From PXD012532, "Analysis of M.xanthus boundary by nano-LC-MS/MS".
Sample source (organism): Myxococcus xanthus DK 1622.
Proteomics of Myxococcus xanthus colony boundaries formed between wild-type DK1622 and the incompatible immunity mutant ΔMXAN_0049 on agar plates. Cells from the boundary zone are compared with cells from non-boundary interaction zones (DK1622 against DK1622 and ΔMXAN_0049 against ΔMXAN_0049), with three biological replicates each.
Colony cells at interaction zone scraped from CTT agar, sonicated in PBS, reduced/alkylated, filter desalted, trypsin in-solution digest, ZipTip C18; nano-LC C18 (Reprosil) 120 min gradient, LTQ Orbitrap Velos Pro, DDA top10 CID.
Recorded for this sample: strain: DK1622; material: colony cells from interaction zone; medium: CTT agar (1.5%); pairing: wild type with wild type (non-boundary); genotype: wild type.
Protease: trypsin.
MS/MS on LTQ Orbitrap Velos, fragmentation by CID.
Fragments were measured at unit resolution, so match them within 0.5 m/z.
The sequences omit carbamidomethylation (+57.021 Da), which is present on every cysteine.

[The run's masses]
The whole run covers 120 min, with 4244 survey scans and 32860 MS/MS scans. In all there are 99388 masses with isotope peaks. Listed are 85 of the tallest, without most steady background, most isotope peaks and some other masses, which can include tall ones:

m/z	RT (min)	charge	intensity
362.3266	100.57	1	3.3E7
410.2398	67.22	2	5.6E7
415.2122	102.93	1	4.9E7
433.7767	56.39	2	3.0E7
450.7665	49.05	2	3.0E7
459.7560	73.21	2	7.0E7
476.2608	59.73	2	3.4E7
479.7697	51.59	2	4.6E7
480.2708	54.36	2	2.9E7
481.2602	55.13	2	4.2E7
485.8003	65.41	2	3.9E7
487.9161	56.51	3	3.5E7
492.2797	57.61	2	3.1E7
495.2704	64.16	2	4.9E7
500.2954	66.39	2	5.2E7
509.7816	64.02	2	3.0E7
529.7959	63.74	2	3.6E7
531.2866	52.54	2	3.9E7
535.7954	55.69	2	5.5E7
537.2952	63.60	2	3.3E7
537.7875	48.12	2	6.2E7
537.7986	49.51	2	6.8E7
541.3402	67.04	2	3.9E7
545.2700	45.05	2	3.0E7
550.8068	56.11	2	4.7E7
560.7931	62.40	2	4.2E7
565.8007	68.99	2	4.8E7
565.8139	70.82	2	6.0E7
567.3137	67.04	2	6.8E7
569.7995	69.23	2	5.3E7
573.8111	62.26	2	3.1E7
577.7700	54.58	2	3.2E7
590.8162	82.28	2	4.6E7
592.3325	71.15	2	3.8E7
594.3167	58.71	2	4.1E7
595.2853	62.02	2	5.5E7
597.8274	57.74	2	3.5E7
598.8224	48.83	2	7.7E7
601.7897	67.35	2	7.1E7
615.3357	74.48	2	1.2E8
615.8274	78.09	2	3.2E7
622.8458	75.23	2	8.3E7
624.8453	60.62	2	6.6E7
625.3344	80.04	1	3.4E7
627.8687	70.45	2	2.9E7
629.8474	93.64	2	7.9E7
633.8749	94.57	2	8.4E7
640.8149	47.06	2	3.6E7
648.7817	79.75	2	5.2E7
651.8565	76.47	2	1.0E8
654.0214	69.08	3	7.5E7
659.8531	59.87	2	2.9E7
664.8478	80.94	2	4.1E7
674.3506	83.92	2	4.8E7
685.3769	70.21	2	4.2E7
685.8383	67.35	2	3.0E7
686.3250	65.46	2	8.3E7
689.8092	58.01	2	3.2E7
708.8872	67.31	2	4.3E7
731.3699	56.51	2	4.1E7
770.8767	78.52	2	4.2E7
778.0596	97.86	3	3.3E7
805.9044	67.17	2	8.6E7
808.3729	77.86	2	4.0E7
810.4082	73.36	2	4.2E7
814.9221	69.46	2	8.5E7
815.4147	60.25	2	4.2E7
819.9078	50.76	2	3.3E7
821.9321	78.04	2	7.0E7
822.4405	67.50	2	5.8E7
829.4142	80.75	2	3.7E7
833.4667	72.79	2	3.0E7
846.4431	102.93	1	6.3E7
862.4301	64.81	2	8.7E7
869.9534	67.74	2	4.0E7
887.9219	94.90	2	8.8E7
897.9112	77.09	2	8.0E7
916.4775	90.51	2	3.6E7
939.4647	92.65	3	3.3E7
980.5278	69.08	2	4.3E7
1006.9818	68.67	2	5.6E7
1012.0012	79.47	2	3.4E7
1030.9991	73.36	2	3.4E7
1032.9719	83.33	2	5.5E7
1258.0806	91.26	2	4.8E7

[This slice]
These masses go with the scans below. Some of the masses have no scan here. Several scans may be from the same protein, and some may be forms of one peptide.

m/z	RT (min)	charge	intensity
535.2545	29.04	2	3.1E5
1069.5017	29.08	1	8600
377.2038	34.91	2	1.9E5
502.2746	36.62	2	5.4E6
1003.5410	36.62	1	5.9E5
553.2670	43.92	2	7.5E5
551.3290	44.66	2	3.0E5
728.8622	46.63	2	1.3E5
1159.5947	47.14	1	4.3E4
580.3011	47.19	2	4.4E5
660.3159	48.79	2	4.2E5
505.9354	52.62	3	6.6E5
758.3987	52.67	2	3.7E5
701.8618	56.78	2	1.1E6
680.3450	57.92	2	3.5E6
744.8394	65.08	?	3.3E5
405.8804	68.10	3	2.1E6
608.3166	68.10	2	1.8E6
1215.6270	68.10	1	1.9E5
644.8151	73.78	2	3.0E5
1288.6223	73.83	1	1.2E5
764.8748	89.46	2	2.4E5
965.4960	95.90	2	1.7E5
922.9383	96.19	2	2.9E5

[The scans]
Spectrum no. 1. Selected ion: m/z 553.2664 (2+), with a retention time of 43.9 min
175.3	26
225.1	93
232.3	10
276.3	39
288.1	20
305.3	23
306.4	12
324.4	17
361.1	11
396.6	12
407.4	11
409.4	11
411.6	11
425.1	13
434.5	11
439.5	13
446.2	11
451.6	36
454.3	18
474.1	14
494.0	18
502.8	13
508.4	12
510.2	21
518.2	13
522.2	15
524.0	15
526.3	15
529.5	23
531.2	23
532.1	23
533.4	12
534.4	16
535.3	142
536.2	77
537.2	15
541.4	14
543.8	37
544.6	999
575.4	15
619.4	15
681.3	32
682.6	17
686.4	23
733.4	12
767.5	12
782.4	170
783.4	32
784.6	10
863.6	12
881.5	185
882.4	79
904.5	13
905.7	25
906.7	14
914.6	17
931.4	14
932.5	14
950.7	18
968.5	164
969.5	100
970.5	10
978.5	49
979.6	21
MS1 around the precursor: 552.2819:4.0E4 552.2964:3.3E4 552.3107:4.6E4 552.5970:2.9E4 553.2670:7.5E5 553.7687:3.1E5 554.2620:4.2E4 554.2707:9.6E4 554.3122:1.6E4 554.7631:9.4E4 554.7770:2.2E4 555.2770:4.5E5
Candidate sequences:
1. HSVTETFER: 0.99
Ions assigned: 175.3 (y1), 681.3 (y5), 782.4 (y6), 881.5 (y7), 968.5 (y8), 225.1 (b2), 535.3 (y4-17), 544.6 (p-18^2), 783.4 (y6 iso1), 882.4 (y7 iso1), 969.5 (y8 iso1)

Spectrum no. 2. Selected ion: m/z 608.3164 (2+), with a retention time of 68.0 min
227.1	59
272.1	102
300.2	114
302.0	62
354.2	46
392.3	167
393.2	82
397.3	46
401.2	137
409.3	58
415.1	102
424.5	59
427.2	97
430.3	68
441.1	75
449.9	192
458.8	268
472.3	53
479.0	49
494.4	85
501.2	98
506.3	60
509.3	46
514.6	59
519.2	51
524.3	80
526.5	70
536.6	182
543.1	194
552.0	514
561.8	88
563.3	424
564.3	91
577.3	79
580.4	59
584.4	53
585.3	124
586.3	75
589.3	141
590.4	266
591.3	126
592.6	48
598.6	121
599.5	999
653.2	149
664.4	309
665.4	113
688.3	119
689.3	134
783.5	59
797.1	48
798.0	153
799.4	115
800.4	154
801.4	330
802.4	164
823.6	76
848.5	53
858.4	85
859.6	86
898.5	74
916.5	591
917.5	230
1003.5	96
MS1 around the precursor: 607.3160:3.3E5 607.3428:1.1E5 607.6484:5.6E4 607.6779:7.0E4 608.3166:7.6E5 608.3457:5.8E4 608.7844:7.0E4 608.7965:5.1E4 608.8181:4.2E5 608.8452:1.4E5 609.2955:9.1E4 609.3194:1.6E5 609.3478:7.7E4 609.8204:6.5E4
Candidate sequences:
1. IWDHTGLFAR: 0.99
Ions assigned: 393.2 (y3), 506.3 (y4), 563.3 (y5), 664.4 (y6), 801.4 (y7), 401.2 (y7^2), 916.5 (y8), 458.8 (y8^2), 552.0 (y9^2), 300.2 (b2), 415.1 (b3), 653.2 (b5), 823.6 (b7), 783.5 (y7-18), 898.5 (y8-18), 397.3 (b3-18), 272.1 (a2), 524.3 (a4), 599.5 (p-18^2), 564.3 (y5 iso1), 665.4 (y6 iso1), 802.4 (y7 iso1), 917.5 (y8 iso1)

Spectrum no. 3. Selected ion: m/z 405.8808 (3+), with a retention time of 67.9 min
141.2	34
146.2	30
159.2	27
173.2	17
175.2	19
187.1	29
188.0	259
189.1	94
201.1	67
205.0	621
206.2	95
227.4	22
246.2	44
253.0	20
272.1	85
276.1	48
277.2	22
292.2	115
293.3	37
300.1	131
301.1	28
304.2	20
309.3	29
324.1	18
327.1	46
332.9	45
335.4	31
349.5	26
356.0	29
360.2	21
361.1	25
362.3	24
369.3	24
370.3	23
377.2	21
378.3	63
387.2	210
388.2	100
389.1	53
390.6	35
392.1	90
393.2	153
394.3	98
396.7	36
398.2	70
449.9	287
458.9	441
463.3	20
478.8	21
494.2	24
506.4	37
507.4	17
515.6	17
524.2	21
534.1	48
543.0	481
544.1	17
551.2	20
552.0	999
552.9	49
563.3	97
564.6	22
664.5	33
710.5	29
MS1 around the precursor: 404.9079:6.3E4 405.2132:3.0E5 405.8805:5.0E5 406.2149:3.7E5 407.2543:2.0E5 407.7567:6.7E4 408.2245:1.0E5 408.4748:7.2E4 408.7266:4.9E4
Same neutral mass as scan 2, in a different charge state and at about the same time. Shared peaks include that scan's b2, y3, y4, y5, y8^2 and y9^2.
Candidate sequences:
1. IWDHTGLFAR: 0.99
Ions assigned: 175.2 (y1), 246.2 (y2), 393.2 (y3), 506.4 (y4), 563.3 (y5), 458.9 (y8^2), 552.0 (y9^2), 300.1 (b2), 392.1 (y7-18^2), 449.9 (y8-18^2), 543.0 (y9-18^2), 272.1 (a2), 387.2 (a3), 159.2 (Imm-W), 507.4 (y4 iso1)

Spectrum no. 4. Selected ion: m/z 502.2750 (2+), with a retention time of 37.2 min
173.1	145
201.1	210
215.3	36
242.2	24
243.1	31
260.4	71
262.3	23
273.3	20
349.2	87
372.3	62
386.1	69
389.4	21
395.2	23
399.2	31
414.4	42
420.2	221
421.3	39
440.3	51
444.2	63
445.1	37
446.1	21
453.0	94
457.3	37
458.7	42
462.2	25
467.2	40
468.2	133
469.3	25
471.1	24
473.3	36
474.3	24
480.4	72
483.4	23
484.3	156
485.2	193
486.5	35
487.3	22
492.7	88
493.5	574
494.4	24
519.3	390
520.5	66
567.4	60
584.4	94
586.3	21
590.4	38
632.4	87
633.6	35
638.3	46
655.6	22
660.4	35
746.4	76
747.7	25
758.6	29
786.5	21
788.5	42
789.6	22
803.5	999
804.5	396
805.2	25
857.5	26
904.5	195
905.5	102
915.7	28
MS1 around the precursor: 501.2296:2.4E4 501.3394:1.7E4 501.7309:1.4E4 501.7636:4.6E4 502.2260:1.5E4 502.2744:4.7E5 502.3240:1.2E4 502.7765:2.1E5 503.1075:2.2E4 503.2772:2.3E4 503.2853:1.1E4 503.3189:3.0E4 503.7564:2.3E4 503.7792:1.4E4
Candidate sequences:
1. VTGNIVASDK: 0.99
Ions assigned: 349.2 (y3), 420.2 (y4), 519.3 (y5), 632.4 (y6), 746.4 (y7), 803.5 (y8), 904.5 (y9), 453.0 (y9^2), 201.1 (b2), 372.3 (b4), 485.2 (b5), 584.4 (b6), 857.5 (b9), 786.5 (y8-17), 467.2 (b5-18), 468.2 (b5-17), 567.4 (b6-17), 638.3 (b7-17), 173.1 (a2), 457.3 (a5), 493.5 (p-18^2), 421.3 (y4 iso1), 469.3 (b5-17 iso1), 804.5 (y8 iso1), 905.5 (y9 iso1)

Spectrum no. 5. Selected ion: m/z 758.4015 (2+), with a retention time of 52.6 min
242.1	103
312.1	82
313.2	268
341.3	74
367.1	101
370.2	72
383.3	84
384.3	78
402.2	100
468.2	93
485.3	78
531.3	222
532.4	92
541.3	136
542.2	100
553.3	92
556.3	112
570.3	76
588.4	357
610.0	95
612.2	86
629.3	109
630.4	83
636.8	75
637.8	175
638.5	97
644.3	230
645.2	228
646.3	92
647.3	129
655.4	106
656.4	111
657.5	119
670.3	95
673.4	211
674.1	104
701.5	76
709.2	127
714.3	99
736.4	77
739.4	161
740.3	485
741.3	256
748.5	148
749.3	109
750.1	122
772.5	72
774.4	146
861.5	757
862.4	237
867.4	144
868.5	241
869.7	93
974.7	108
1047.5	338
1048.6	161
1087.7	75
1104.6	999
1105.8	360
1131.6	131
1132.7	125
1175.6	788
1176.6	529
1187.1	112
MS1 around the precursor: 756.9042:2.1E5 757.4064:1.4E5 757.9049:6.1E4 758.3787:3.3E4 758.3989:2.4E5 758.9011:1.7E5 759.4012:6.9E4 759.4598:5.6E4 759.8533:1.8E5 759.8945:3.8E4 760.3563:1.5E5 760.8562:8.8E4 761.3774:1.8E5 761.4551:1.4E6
Candidate sequences:
1. VAAVAGWSQDEVKR: 0.99
Ions assigned: 402.2 (y3), 531.3 (y4), 646.3 (y5), 774.4 (y6), 861.5 (y7), 1047.5 (y8), 1104.6 (y9), 1175.6 (y10), 588.4 (y10^2), 637.8 (y11^2), 673.4 (y12^2), 242.1 (b3), 341.3 (b4), 655.4 (b7), 629.3 (y5-17), 1087.7 (y9-17), 313.2 (a4), 749.3 (p-18^2), 532.4 (y4 iso1), 862.4 (y7 iso1), 1048.6 (y8 iso1), 1176.6 (y10 iso1)

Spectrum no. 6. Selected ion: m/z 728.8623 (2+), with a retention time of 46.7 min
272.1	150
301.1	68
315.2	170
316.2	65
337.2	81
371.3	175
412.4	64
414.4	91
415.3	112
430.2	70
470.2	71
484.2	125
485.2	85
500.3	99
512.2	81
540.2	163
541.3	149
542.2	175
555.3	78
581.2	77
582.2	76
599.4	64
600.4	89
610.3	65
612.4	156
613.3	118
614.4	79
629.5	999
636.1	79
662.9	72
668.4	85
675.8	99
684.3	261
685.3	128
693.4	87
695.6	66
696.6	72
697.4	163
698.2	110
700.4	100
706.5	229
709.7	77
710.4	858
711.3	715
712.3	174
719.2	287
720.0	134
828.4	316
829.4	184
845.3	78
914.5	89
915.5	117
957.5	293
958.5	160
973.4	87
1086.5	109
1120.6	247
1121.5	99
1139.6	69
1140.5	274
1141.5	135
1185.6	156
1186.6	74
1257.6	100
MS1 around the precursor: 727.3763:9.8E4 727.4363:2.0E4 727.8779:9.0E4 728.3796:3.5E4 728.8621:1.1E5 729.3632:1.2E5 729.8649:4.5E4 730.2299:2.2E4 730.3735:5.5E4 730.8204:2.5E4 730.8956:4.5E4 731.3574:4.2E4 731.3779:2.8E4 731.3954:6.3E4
Candidate sequences:
1. AQHYESEGAIVPR: 0.99
Ions assigned: 272.1 (y2), 371.3 (y3), 484.2 (y4), 555.3 (y5), 612.4 (y6), 828.4 (y8), 957.5 (y9), 1120.6 (y10), 1257.6 (y11), 629.5 (y11^2), 693.4 (y12^2), 337.2 (b3), 500.3 (b4), 845.3 (b7), 973.4 (b9), 1086.5 (b10), 1185.6 (b11), 470.2 (y9-18^2), 829.4 (y8 iso1), 958.5 (y9 iso1), 1121.5 (y10 iso1), 1186.6 (b11 iso1)

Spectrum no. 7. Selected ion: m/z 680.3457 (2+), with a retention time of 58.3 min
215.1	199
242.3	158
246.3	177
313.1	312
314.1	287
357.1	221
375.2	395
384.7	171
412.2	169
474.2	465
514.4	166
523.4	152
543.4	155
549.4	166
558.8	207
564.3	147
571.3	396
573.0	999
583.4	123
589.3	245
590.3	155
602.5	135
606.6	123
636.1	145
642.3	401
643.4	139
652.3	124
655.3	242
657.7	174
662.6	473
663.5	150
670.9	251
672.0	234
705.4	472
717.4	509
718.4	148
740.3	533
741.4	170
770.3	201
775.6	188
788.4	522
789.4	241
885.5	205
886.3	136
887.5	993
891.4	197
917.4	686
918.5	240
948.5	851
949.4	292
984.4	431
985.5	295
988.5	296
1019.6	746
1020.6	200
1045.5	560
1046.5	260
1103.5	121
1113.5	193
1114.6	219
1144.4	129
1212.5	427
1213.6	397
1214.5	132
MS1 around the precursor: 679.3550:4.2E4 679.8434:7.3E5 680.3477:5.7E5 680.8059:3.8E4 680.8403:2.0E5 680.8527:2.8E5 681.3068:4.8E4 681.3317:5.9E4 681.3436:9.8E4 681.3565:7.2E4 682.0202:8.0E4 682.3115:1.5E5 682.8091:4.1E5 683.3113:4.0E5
Against scan 5, the neutral mass is about 156.11 Da lighter. Recurring here: that scan's b3 and b7. Moved by the same mass: scan 5's y3 to 246.3 (y2 here), y4 to 375.2 (y3 here), y7 to 705.4 (y6 here), y8 to 891.4 (y7 here), y9 to 948.5 (y8 here).
Candidate sequences:
1. VAAVAGWSQDEVK: 0.95
Ions assigned: 246.3 (y2), 375.2 (y3), 705.4 (y6), 891.4 (y7), 948.5 (y8), 1019.6 (y9), 242.3 (b3), 412.2 (b5), 655.3 (b7), 1114.6 (b11), 949.4 (y8 iso1), 1020.6 (y9 iso1)

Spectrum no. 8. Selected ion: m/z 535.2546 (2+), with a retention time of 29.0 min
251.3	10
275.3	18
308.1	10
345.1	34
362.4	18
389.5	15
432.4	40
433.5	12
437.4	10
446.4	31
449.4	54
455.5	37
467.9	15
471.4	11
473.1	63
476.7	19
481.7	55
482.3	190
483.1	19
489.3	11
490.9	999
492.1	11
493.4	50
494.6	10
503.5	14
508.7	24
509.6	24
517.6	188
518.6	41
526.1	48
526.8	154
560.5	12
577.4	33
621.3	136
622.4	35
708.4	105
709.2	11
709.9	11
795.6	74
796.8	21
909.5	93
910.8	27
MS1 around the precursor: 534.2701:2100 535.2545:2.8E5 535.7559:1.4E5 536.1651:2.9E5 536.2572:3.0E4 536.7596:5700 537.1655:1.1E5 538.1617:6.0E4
Candidate sequences:
1. HLGGGAQSSNAA: 0.99
Ions assigned: 449.4 (y5), 577.4 (y6), 493.4 (b6), 621.3 (b7), 708.4 (b8), 795.6 (b9), 909.5 (b10), 490.9 (b11^2), 345.1 (y4-17), 432.4 (y5-17), 433.5 (y5-17 iso1), 622.4 (b7 iso1), 709.2 (b8 iso1), 796.8 (b9 iso1)

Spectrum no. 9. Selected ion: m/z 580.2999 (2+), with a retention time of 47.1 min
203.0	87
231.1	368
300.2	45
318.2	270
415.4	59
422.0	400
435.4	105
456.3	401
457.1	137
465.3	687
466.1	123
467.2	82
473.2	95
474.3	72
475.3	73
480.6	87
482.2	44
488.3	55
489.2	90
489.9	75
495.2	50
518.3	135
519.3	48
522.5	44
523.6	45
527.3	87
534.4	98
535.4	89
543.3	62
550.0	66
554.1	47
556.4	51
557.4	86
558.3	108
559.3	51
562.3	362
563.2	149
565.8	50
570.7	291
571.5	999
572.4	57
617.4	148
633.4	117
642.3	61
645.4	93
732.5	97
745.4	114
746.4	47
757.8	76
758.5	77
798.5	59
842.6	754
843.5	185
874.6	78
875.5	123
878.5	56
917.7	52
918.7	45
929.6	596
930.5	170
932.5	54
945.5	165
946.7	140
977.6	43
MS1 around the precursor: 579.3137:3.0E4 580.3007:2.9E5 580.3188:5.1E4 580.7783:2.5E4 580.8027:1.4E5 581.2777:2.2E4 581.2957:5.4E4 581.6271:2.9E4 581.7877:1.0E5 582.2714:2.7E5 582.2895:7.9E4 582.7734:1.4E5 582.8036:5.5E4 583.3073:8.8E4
Candidate sequences:
1. TESPGAVETLR: 0.95
Ions assigned: 518.3 (y4), 617.4 (y5), 745.4 (y7), 842.6 (y8), 422.0 (y8^2), 929.6 (y9), 465.3 (y9^2), 231.1 (b2), 318.2 (b3), 543.3 (b6), 642.3 (b7), 456.3 (y9-18^2), 203.0 (a2), 571.5 (p-18^2), 519.3 (y4 iso1), 746.4 (y7 iso1), 843.5 (y8 iso1), 930.5 (y9 iso1)

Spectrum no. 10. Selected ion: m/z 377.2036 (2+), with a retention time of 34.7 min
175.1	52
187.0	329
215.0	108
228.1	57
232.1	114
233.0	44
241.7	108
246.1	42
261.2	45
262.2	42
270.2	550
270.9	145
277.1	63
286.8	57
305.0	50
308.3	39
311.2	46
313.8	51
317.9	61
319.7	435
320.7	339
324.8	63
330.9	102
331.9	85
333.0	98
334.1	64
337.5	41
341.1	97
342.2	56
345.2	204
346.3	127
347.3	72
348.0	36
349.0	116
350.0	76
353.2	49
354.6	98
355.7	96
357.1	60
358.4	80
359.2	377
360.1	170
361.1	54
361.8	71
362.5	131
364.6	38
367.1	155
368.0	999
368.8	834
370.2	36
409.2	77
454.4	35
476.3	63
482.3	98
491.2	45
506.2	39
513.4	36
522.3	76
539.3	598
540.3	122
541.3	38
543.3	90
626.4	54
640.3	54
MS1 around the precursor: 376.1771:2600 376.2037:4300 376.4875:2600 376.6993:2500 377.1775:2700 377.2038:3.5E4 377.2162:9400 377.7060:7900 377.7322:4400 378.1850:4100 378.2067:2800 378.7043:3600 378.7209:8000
Candidate sequences:
1. DVGHLGR: 0.99
Ions assigned: 175.1 (y1), 232.1 (y2), 345.2 (y3), 482.3 (y4), 241.7 (y4^2), 539.3 (y5), 270.2 (y5^2), 319.7 (y6^2), 215.0 (b2), 409.2 (b4), 187.0 (a2), 368.0 (p-18^2), 540.3 (y5 iso1)

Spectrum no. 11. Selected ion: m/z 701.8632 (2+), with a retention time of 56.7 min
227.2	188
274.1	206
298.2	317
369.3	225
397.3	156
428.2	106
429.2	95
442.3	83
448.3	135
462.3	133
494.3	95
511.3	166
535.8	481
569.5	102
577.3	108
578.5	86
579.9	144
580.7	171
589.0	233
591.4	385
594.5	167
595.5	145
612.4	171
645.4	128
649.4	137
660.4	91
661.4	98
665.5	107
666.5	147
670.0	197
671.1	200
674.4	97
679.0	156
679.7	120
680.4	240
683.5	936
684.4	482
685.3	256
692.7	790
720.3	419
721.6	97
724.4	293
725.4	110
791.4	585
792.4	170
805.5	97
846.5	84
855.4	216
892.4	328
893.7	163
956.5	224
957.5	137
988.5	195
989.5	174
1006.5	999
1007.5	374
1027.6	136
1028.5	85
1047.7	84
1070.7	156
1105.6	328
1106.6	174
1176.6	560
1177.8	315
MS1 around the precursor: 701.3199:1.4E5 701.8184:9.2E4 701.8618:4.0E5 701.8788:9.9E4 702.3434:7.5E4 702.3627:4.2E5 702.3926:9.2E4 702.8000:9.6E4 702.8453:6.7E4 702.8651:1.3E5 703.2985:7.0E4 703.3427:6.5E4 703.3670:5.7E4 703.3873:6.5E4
Candidate sequences:
1. LLAVNTAEEEASR: 0.99
Ions assigned: 462.3 (y4), 591.4 (y5), 720.3 (y6), 791.4 (y7), 892.4 (y8), 1006.5 (y9), 1105.6 (y10), 1176.6 (y11), 589.0 (y11^2), 645.4 (y12^2), 227.2 (b2), 298.2 (b3), 397.3 (b4), 511.3 (b5), 612.4 (b6), 683.5 (b7), 1070.7 (b10), 494.3 (b5-17), 594.5 (b6-18), 665.5 (b7-18), 666.5 (b7-17), 369.3 (a4), 692.7 (p-18^2), 684.4 (b7 iso1), 792.4 (y7 iso1), 1007.5 (y9 iso1), 1106.6 (y10 iso1), 1177.8 (y11 iso1)

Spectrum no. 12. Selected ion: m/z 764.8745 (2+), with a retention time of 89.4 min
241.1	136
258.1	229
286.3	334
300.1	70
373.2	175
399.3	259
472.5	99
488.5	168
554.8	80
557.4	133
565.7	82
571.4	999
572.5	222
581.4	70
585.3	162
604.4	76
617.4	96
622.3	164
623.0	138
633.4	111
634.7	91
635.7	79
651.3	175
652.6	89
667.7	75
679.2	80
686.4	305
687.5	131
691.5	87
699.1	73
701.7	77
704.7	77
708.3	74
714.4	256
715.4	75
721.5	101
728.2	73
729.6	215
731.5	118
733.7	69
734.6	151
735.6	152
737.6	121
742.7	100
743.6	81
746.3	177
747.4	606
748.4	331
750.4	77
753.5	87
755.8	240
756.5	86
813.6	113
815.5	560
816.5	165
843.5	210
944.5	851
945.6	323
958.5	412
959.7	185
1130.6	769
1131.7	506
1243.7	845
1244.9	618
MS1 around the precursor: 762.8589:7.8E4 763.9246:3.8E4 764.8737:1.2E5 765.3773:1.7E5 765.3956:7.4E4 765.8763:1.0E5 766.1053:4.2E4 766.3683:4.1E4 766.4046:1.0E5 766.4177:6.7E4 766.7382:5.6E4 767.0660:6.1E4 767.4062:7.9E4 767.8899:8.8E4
Candidate sequences:
1. WVLWEEDPGLER: 0.98
Ions assigned: 571.4 (y5), 686.4 (y6), 815.5 (y7), 944.5 (y8), 1130.6 (y9), 1243.7 (y10), 286.3 (b2), 399.3 (b3), 585.3 (b4), 714.4 (b5), 843.5 (b6), 958.5 (b7), 258.1 (a2), 557.4 (a4), 755.8 (p-18^2), 572.5 (y5 iso1), 687.5 (y6 iso1), 715.4 (b5 iso1), 816.5 (y7 iso1), 945.6 (y8 iso1), 959.7 (b7 iso1), 1131.7 (y9 iso1), 1244.9 (y10 iso1)

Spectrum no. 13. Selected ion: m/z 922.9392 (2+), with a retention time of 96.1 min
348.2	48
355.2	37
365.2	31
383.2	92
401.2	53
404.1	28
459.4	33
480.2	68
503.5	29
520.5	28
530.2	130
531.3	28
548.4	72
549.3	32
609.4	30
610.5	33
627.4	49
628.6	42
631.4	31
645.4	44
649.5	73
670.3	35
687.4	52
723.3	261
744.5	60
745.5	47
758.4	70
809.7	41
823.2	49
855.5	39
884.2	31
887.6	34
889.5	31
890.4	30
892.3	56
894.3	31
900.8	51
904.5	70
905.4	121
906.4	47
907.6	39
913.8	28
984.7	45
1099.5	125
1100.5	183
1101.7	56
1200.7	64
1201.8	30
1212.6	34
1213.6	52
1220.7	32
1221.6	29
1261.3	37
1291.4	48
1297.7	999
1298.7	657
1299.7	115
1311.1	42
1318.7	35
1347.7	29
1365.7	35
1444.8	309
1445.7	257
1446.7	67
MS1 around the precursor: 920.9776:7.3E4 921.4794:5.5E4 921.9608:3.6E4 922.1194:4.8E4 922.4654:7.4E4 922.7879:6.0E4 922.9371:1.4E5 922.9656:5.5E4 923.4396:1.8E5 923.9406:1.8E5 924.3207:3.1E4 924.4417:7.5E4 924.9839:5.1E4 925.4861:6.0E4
Candidate sequences:
1. EATVFPSEEDLFSAFR: 0.99
Ions assigned: 480.2 (y4), 855.5 (y7), 1297.7 (y11), 649.5 (y11^2), 1444.8 (y12), 401.2 (b4), 548.4 (b5), 645.4 (b6), 1365.7 (b12), 609.4 (y5-18), 610.5 (y5-17), 383.2 (b4-18), 530.2 (b5-18), 1347.7 (b12-18), 520.5 (a5), 531.3 (b5-18 iso1), 549.3 (b5 iso1), 1298.7 (y11 iso1), 1445.7 (y12 iso1)

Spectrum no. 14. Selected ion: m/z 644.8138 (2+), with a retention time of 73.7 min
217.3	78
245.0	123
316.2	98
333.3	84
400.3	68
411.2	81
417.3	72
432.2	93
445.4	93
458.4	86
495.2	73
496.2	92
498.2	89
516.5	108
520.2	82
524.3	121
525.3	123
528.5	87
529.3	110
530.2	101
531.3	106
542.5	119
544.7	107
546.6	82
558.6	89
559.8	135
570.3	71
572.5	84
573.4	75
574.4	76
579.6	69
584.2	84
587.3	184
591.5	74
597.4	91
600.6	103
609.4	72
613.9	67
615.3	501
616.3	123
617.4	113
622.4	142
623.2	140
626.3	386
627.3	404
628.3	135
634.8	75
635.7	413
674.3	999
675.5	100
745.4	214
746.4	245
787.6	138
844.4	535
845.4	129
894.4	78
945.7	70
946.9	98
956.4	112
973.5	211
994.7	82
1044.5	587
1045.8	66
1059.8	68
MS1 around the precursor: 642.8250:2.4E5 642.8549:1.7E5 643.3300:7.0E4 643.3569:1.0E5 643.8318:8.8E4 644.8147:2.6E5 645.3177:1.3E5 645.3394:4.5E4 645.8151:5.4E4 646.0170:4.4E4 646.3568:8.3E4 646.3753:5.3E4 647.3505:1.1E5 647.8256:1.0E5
Candidate sequences:
1. MLAEGLPEDWK: 0.99
Ions assigned: 674.3 (y5), 844.4 (y7), 973.5 (y8), 1044.5 (y9), 245.0 (b2), 316.2 (b3), 615.3 (b6), 956.4 (b9), 570.3 (y10-18^2), 217.3 (a2), 417.3 (a4), 587.3 (a6), 635.7 (p-18^2), 616.3 (b6 iso1), 675.5 (y5 iso1), 845.4 (y7 iso1)

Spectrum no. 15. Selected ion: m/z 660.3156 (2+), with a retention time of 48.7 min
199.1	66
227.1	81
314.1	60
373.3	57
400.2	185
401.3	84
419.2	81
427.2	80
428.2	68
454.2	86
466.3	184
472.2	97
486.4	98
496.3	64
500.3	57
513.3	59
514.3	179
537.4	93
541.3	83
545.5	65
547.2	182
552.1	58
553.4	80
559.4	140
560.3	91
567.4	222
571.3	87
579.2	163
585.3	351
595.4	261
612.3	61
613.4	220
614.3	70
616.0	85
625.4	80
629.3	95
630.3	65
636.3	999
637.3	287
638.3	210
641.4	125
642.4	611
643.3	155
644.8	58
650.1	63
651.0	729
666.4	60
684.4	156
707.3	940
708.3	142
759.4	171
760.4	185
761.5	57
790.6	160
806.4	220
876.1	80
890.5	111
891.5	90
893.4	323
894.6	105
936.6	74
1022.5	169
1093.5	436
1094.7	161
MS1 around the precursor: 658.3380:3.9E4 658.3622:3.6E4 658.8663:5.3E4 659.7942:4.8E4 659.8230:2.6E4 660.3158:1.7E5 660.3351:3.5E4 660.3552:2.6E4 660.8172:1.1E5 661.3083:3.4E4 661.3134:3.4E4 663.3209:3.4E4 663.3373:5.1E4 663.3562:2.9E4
Candidate sequences:
1. LIAESVAGCEDR: 0.99
Ions assigned: 419.2 (y3), 579.2 (y4), 636.3 (y5), 707.3 (y6), 806.4 (y7), 893.4 (y8), 1022.5 (y9), 1093.5 (y10), 547.2 (y10^2), 227.1 (b2), 427.2 (b4), 514.3 (b5), 613.4 (b6), 684.4 (b7), 496.3 (b5-18), 595.4 (b6-18), 666.4 (b7-18), 199.1 (a2), 486.4 (a5), 651.0 (p-18^2), 614.3 (b6 iso1), 637.3 (y5 iso1), 708.3 (y6 iso1), 894.6 (y8 iso1), 1094.7 (y10 iso1)

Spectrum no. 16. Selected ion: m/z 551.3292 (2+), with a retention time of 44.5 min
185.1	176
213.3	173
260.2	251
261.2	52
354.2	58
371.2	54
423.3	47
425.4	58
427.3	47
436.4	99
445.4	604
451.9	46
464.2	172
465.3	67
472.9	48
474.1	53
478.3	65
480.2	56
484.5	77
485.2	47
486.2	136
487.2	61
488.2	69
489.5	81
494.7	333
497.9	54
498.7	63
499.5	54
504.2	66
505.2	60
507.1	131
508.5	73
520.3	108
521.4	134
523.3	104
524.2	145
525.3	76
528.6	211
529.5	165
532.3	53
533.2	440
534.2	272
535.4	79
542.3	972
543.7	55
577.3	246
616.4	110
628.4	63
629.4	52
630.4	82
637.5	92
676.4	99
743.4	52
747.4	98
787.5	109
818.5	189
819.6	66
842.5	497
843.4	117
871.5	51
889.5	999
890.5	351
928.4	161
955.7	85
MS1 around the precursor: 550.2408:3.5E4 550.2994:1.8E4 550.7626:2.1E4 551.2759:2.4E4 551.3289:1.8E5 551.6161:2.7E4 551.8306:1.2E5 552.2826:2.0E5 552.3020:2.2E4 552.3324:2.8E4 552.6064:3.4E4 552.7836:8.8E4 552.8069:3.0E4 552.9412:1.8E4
Candidate sequences:
1. IVASDKVELK: 0.99
Ions assigned: 260.2 (y2), 488.2 (y4), 616.4 (y5), 818.5 (y7), 889.5 (y8), 445.4 (y8^2), 494.7 (y9^2), 213.3 (b2), 486.2 (b5), 842.5 (b8), 871.5 (y8-18), 436.4 (y8-18^2), 354.2 (b4-17), 185.1 (a2), 542.3 (p-18^2), 819.6 (y7 iso1), 843.4 (b8 iso1), 890.5 (y8 iso1)

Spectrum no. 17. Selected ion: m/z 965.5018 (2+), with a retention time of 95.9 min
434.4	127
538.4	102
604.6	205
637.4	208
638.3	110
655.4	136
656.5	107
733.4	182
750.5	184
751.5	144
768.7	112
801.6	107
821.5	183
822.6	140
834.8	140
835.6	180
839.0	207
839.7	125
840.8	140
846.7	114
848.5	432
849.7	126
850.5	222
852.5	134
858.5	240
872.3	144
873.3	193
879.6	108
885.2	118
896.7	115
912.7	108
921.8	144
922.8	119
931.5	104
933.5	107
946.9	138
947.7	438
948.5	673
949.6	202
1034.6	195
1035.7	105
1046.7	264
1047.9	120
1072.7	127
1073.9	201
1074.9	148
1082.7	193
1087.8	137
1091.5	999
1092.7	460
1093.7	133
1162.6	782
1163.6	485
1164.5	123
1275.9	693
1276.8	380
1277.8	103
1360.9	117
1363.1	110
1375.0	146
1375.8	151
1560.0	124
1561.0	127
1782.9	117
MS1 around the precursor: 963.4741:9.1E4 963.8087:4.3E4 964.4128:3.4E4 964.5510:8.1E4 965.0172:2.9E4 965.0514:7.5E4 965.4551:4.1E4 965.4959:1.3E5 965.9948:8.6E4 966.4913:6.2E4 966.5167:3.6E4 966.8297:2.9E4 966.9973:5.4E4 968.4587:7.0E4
Candidate sequences:
1. TLGVGQVIAGWDEGIAGMR: 0.99
Ions assigned: 434.4 (y4), 733.4 (y7), 848.5 (y8), 1034.6 (y9), 1091.5 (y10), 1162.6 (y11), 1275.9 (y12), 1560.0 (y15), 858.5 (y17^2), 655.4 (b7), 768.7 (b8), 896.7 (b10), 1082.7 (b11), 538.4 (b6-18), 637.4 (b7-18), 750.5 (b8-18), 821.5 (b9-18), 879.6 (b10-17), 1035.7 (y9 iso1), 1092.7 (y10 iso1), 1163.6 (y11 iso1), 1276.8 (y12 iso1), 1561.0 (y15 iso1)

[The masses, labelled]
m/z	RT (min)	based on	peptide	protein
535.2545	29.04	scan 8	HLGGGAQSSNAA	Transporter, MotA/TolQ/ExbB proton channel family (Q1DCB8)
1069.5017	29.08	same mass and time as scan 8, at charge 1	HLGGGAQSSNAA	Transporter, MotA/TolQ/ExbB proton channel family (Q1DCB8)
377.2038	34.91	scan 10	DVGHLGR	Transporter, MotA/TolQ/ExbB proton channel family (Q1DCB8)
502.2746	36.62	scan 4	VTGNIVASDK	bacO
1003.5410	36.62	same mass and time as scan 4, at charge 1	VTGNIVASDK	bacO
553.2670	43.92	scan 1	HSVTETFER	Phasin family protein (Q1D7U0)
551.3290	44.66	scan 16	IVASDKVELK	bacO
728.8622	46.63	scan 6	AQHYESEGAIVPR	DUF4920 domain-containing protein (Q1DCB1)
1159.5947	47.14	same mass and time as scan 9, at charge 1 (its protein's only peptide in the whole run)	TESPGAVETLR	Membrane protein (Q1DFE9) (rests on one peptide)
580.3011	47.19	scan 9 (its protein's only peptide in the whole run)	TESPGAVETLR	Membrane protein (Q1DFE9) (rests on one peptide)
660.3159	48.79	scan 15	LIAESVAGCEDR	Transcriptional regulator, TetR family (Q1DFS7)
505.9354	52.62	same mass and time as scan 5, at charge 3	VAAVAGWSQDEVKR	Phasin family protein (Q1D7U0)
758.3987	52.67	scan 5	VAAVAGWSQDEVKR	Phasin family protein (Q1D7U0)
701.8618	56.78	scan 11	LLAVNTAEEEASR	Phasin family protein (Q1D7U0)
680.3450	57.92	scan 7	VAAVAGWSQDEVK	Phasin family protein (Q1D7U0)
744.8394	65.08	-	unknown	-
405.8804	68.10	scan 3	IWDHTGLFAR	Transporter, MotA/TolQ/ExbB proton channel family (Q1DCB8)
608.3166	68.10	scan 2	IWDHTGLFAR	Transporter, MotA/TolQ/ExbB proton channel family (Q1DCB8)
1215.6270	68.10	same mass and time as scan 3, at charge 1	IWDHTGLFAR	Transporter, MotA/TolQ/ExbB proton channel family (Q1DCB8)
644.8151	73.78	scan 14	MLAEGLPEDWK	ung
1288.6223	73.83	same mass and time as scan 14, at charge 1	MLAEGLPEDWK	ung
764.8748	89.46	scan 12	WVLWEEDPGLER	Transcriptional regulator, TetR family (Q1DFS7)
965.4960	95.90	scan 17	TLGVGQVIAGWDEGIAGMR	Peptidyl-prolyl cis-trans isomerase (Q1D510)
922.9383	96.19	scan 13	EATVFPSEEDLFSAFR	ung

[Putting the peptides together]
- Scans 1, 5, 7 and 11: 4 peptides of Phasin family protein (MXAN_3080, Q1D7U0). These scans cover residues 12-20, 26-38 and 43-56 of its 116 residues.
- Scans 2, 3, 8 and 10: 3 peptides of Transporter, MotA/TolQ/ExbB proton channel family (MXAN_1448, Q1DCB8). These scans cover residues 8-17, 75-81 and 216-227 of its 227 residues.
- Scans 4 and 16: 2 peptides of Bactofilin BacO (bacO, Q1D3H1). These scans cover residues 80-93 of its 126 residues.
- Scans 12 and 15: 2 peptides of Transcriptional regulator, TetR family (MXAN_0214, Q1DFS7). These scans cover residues 82-93 and 176-187 of its 247 residues.
- Scans 13 and 14: 2 peptides of Uracil-DNA glycosylase (ung, Q1DE97). These scans cover residues 1-11 and 36-51 of its 225 residues.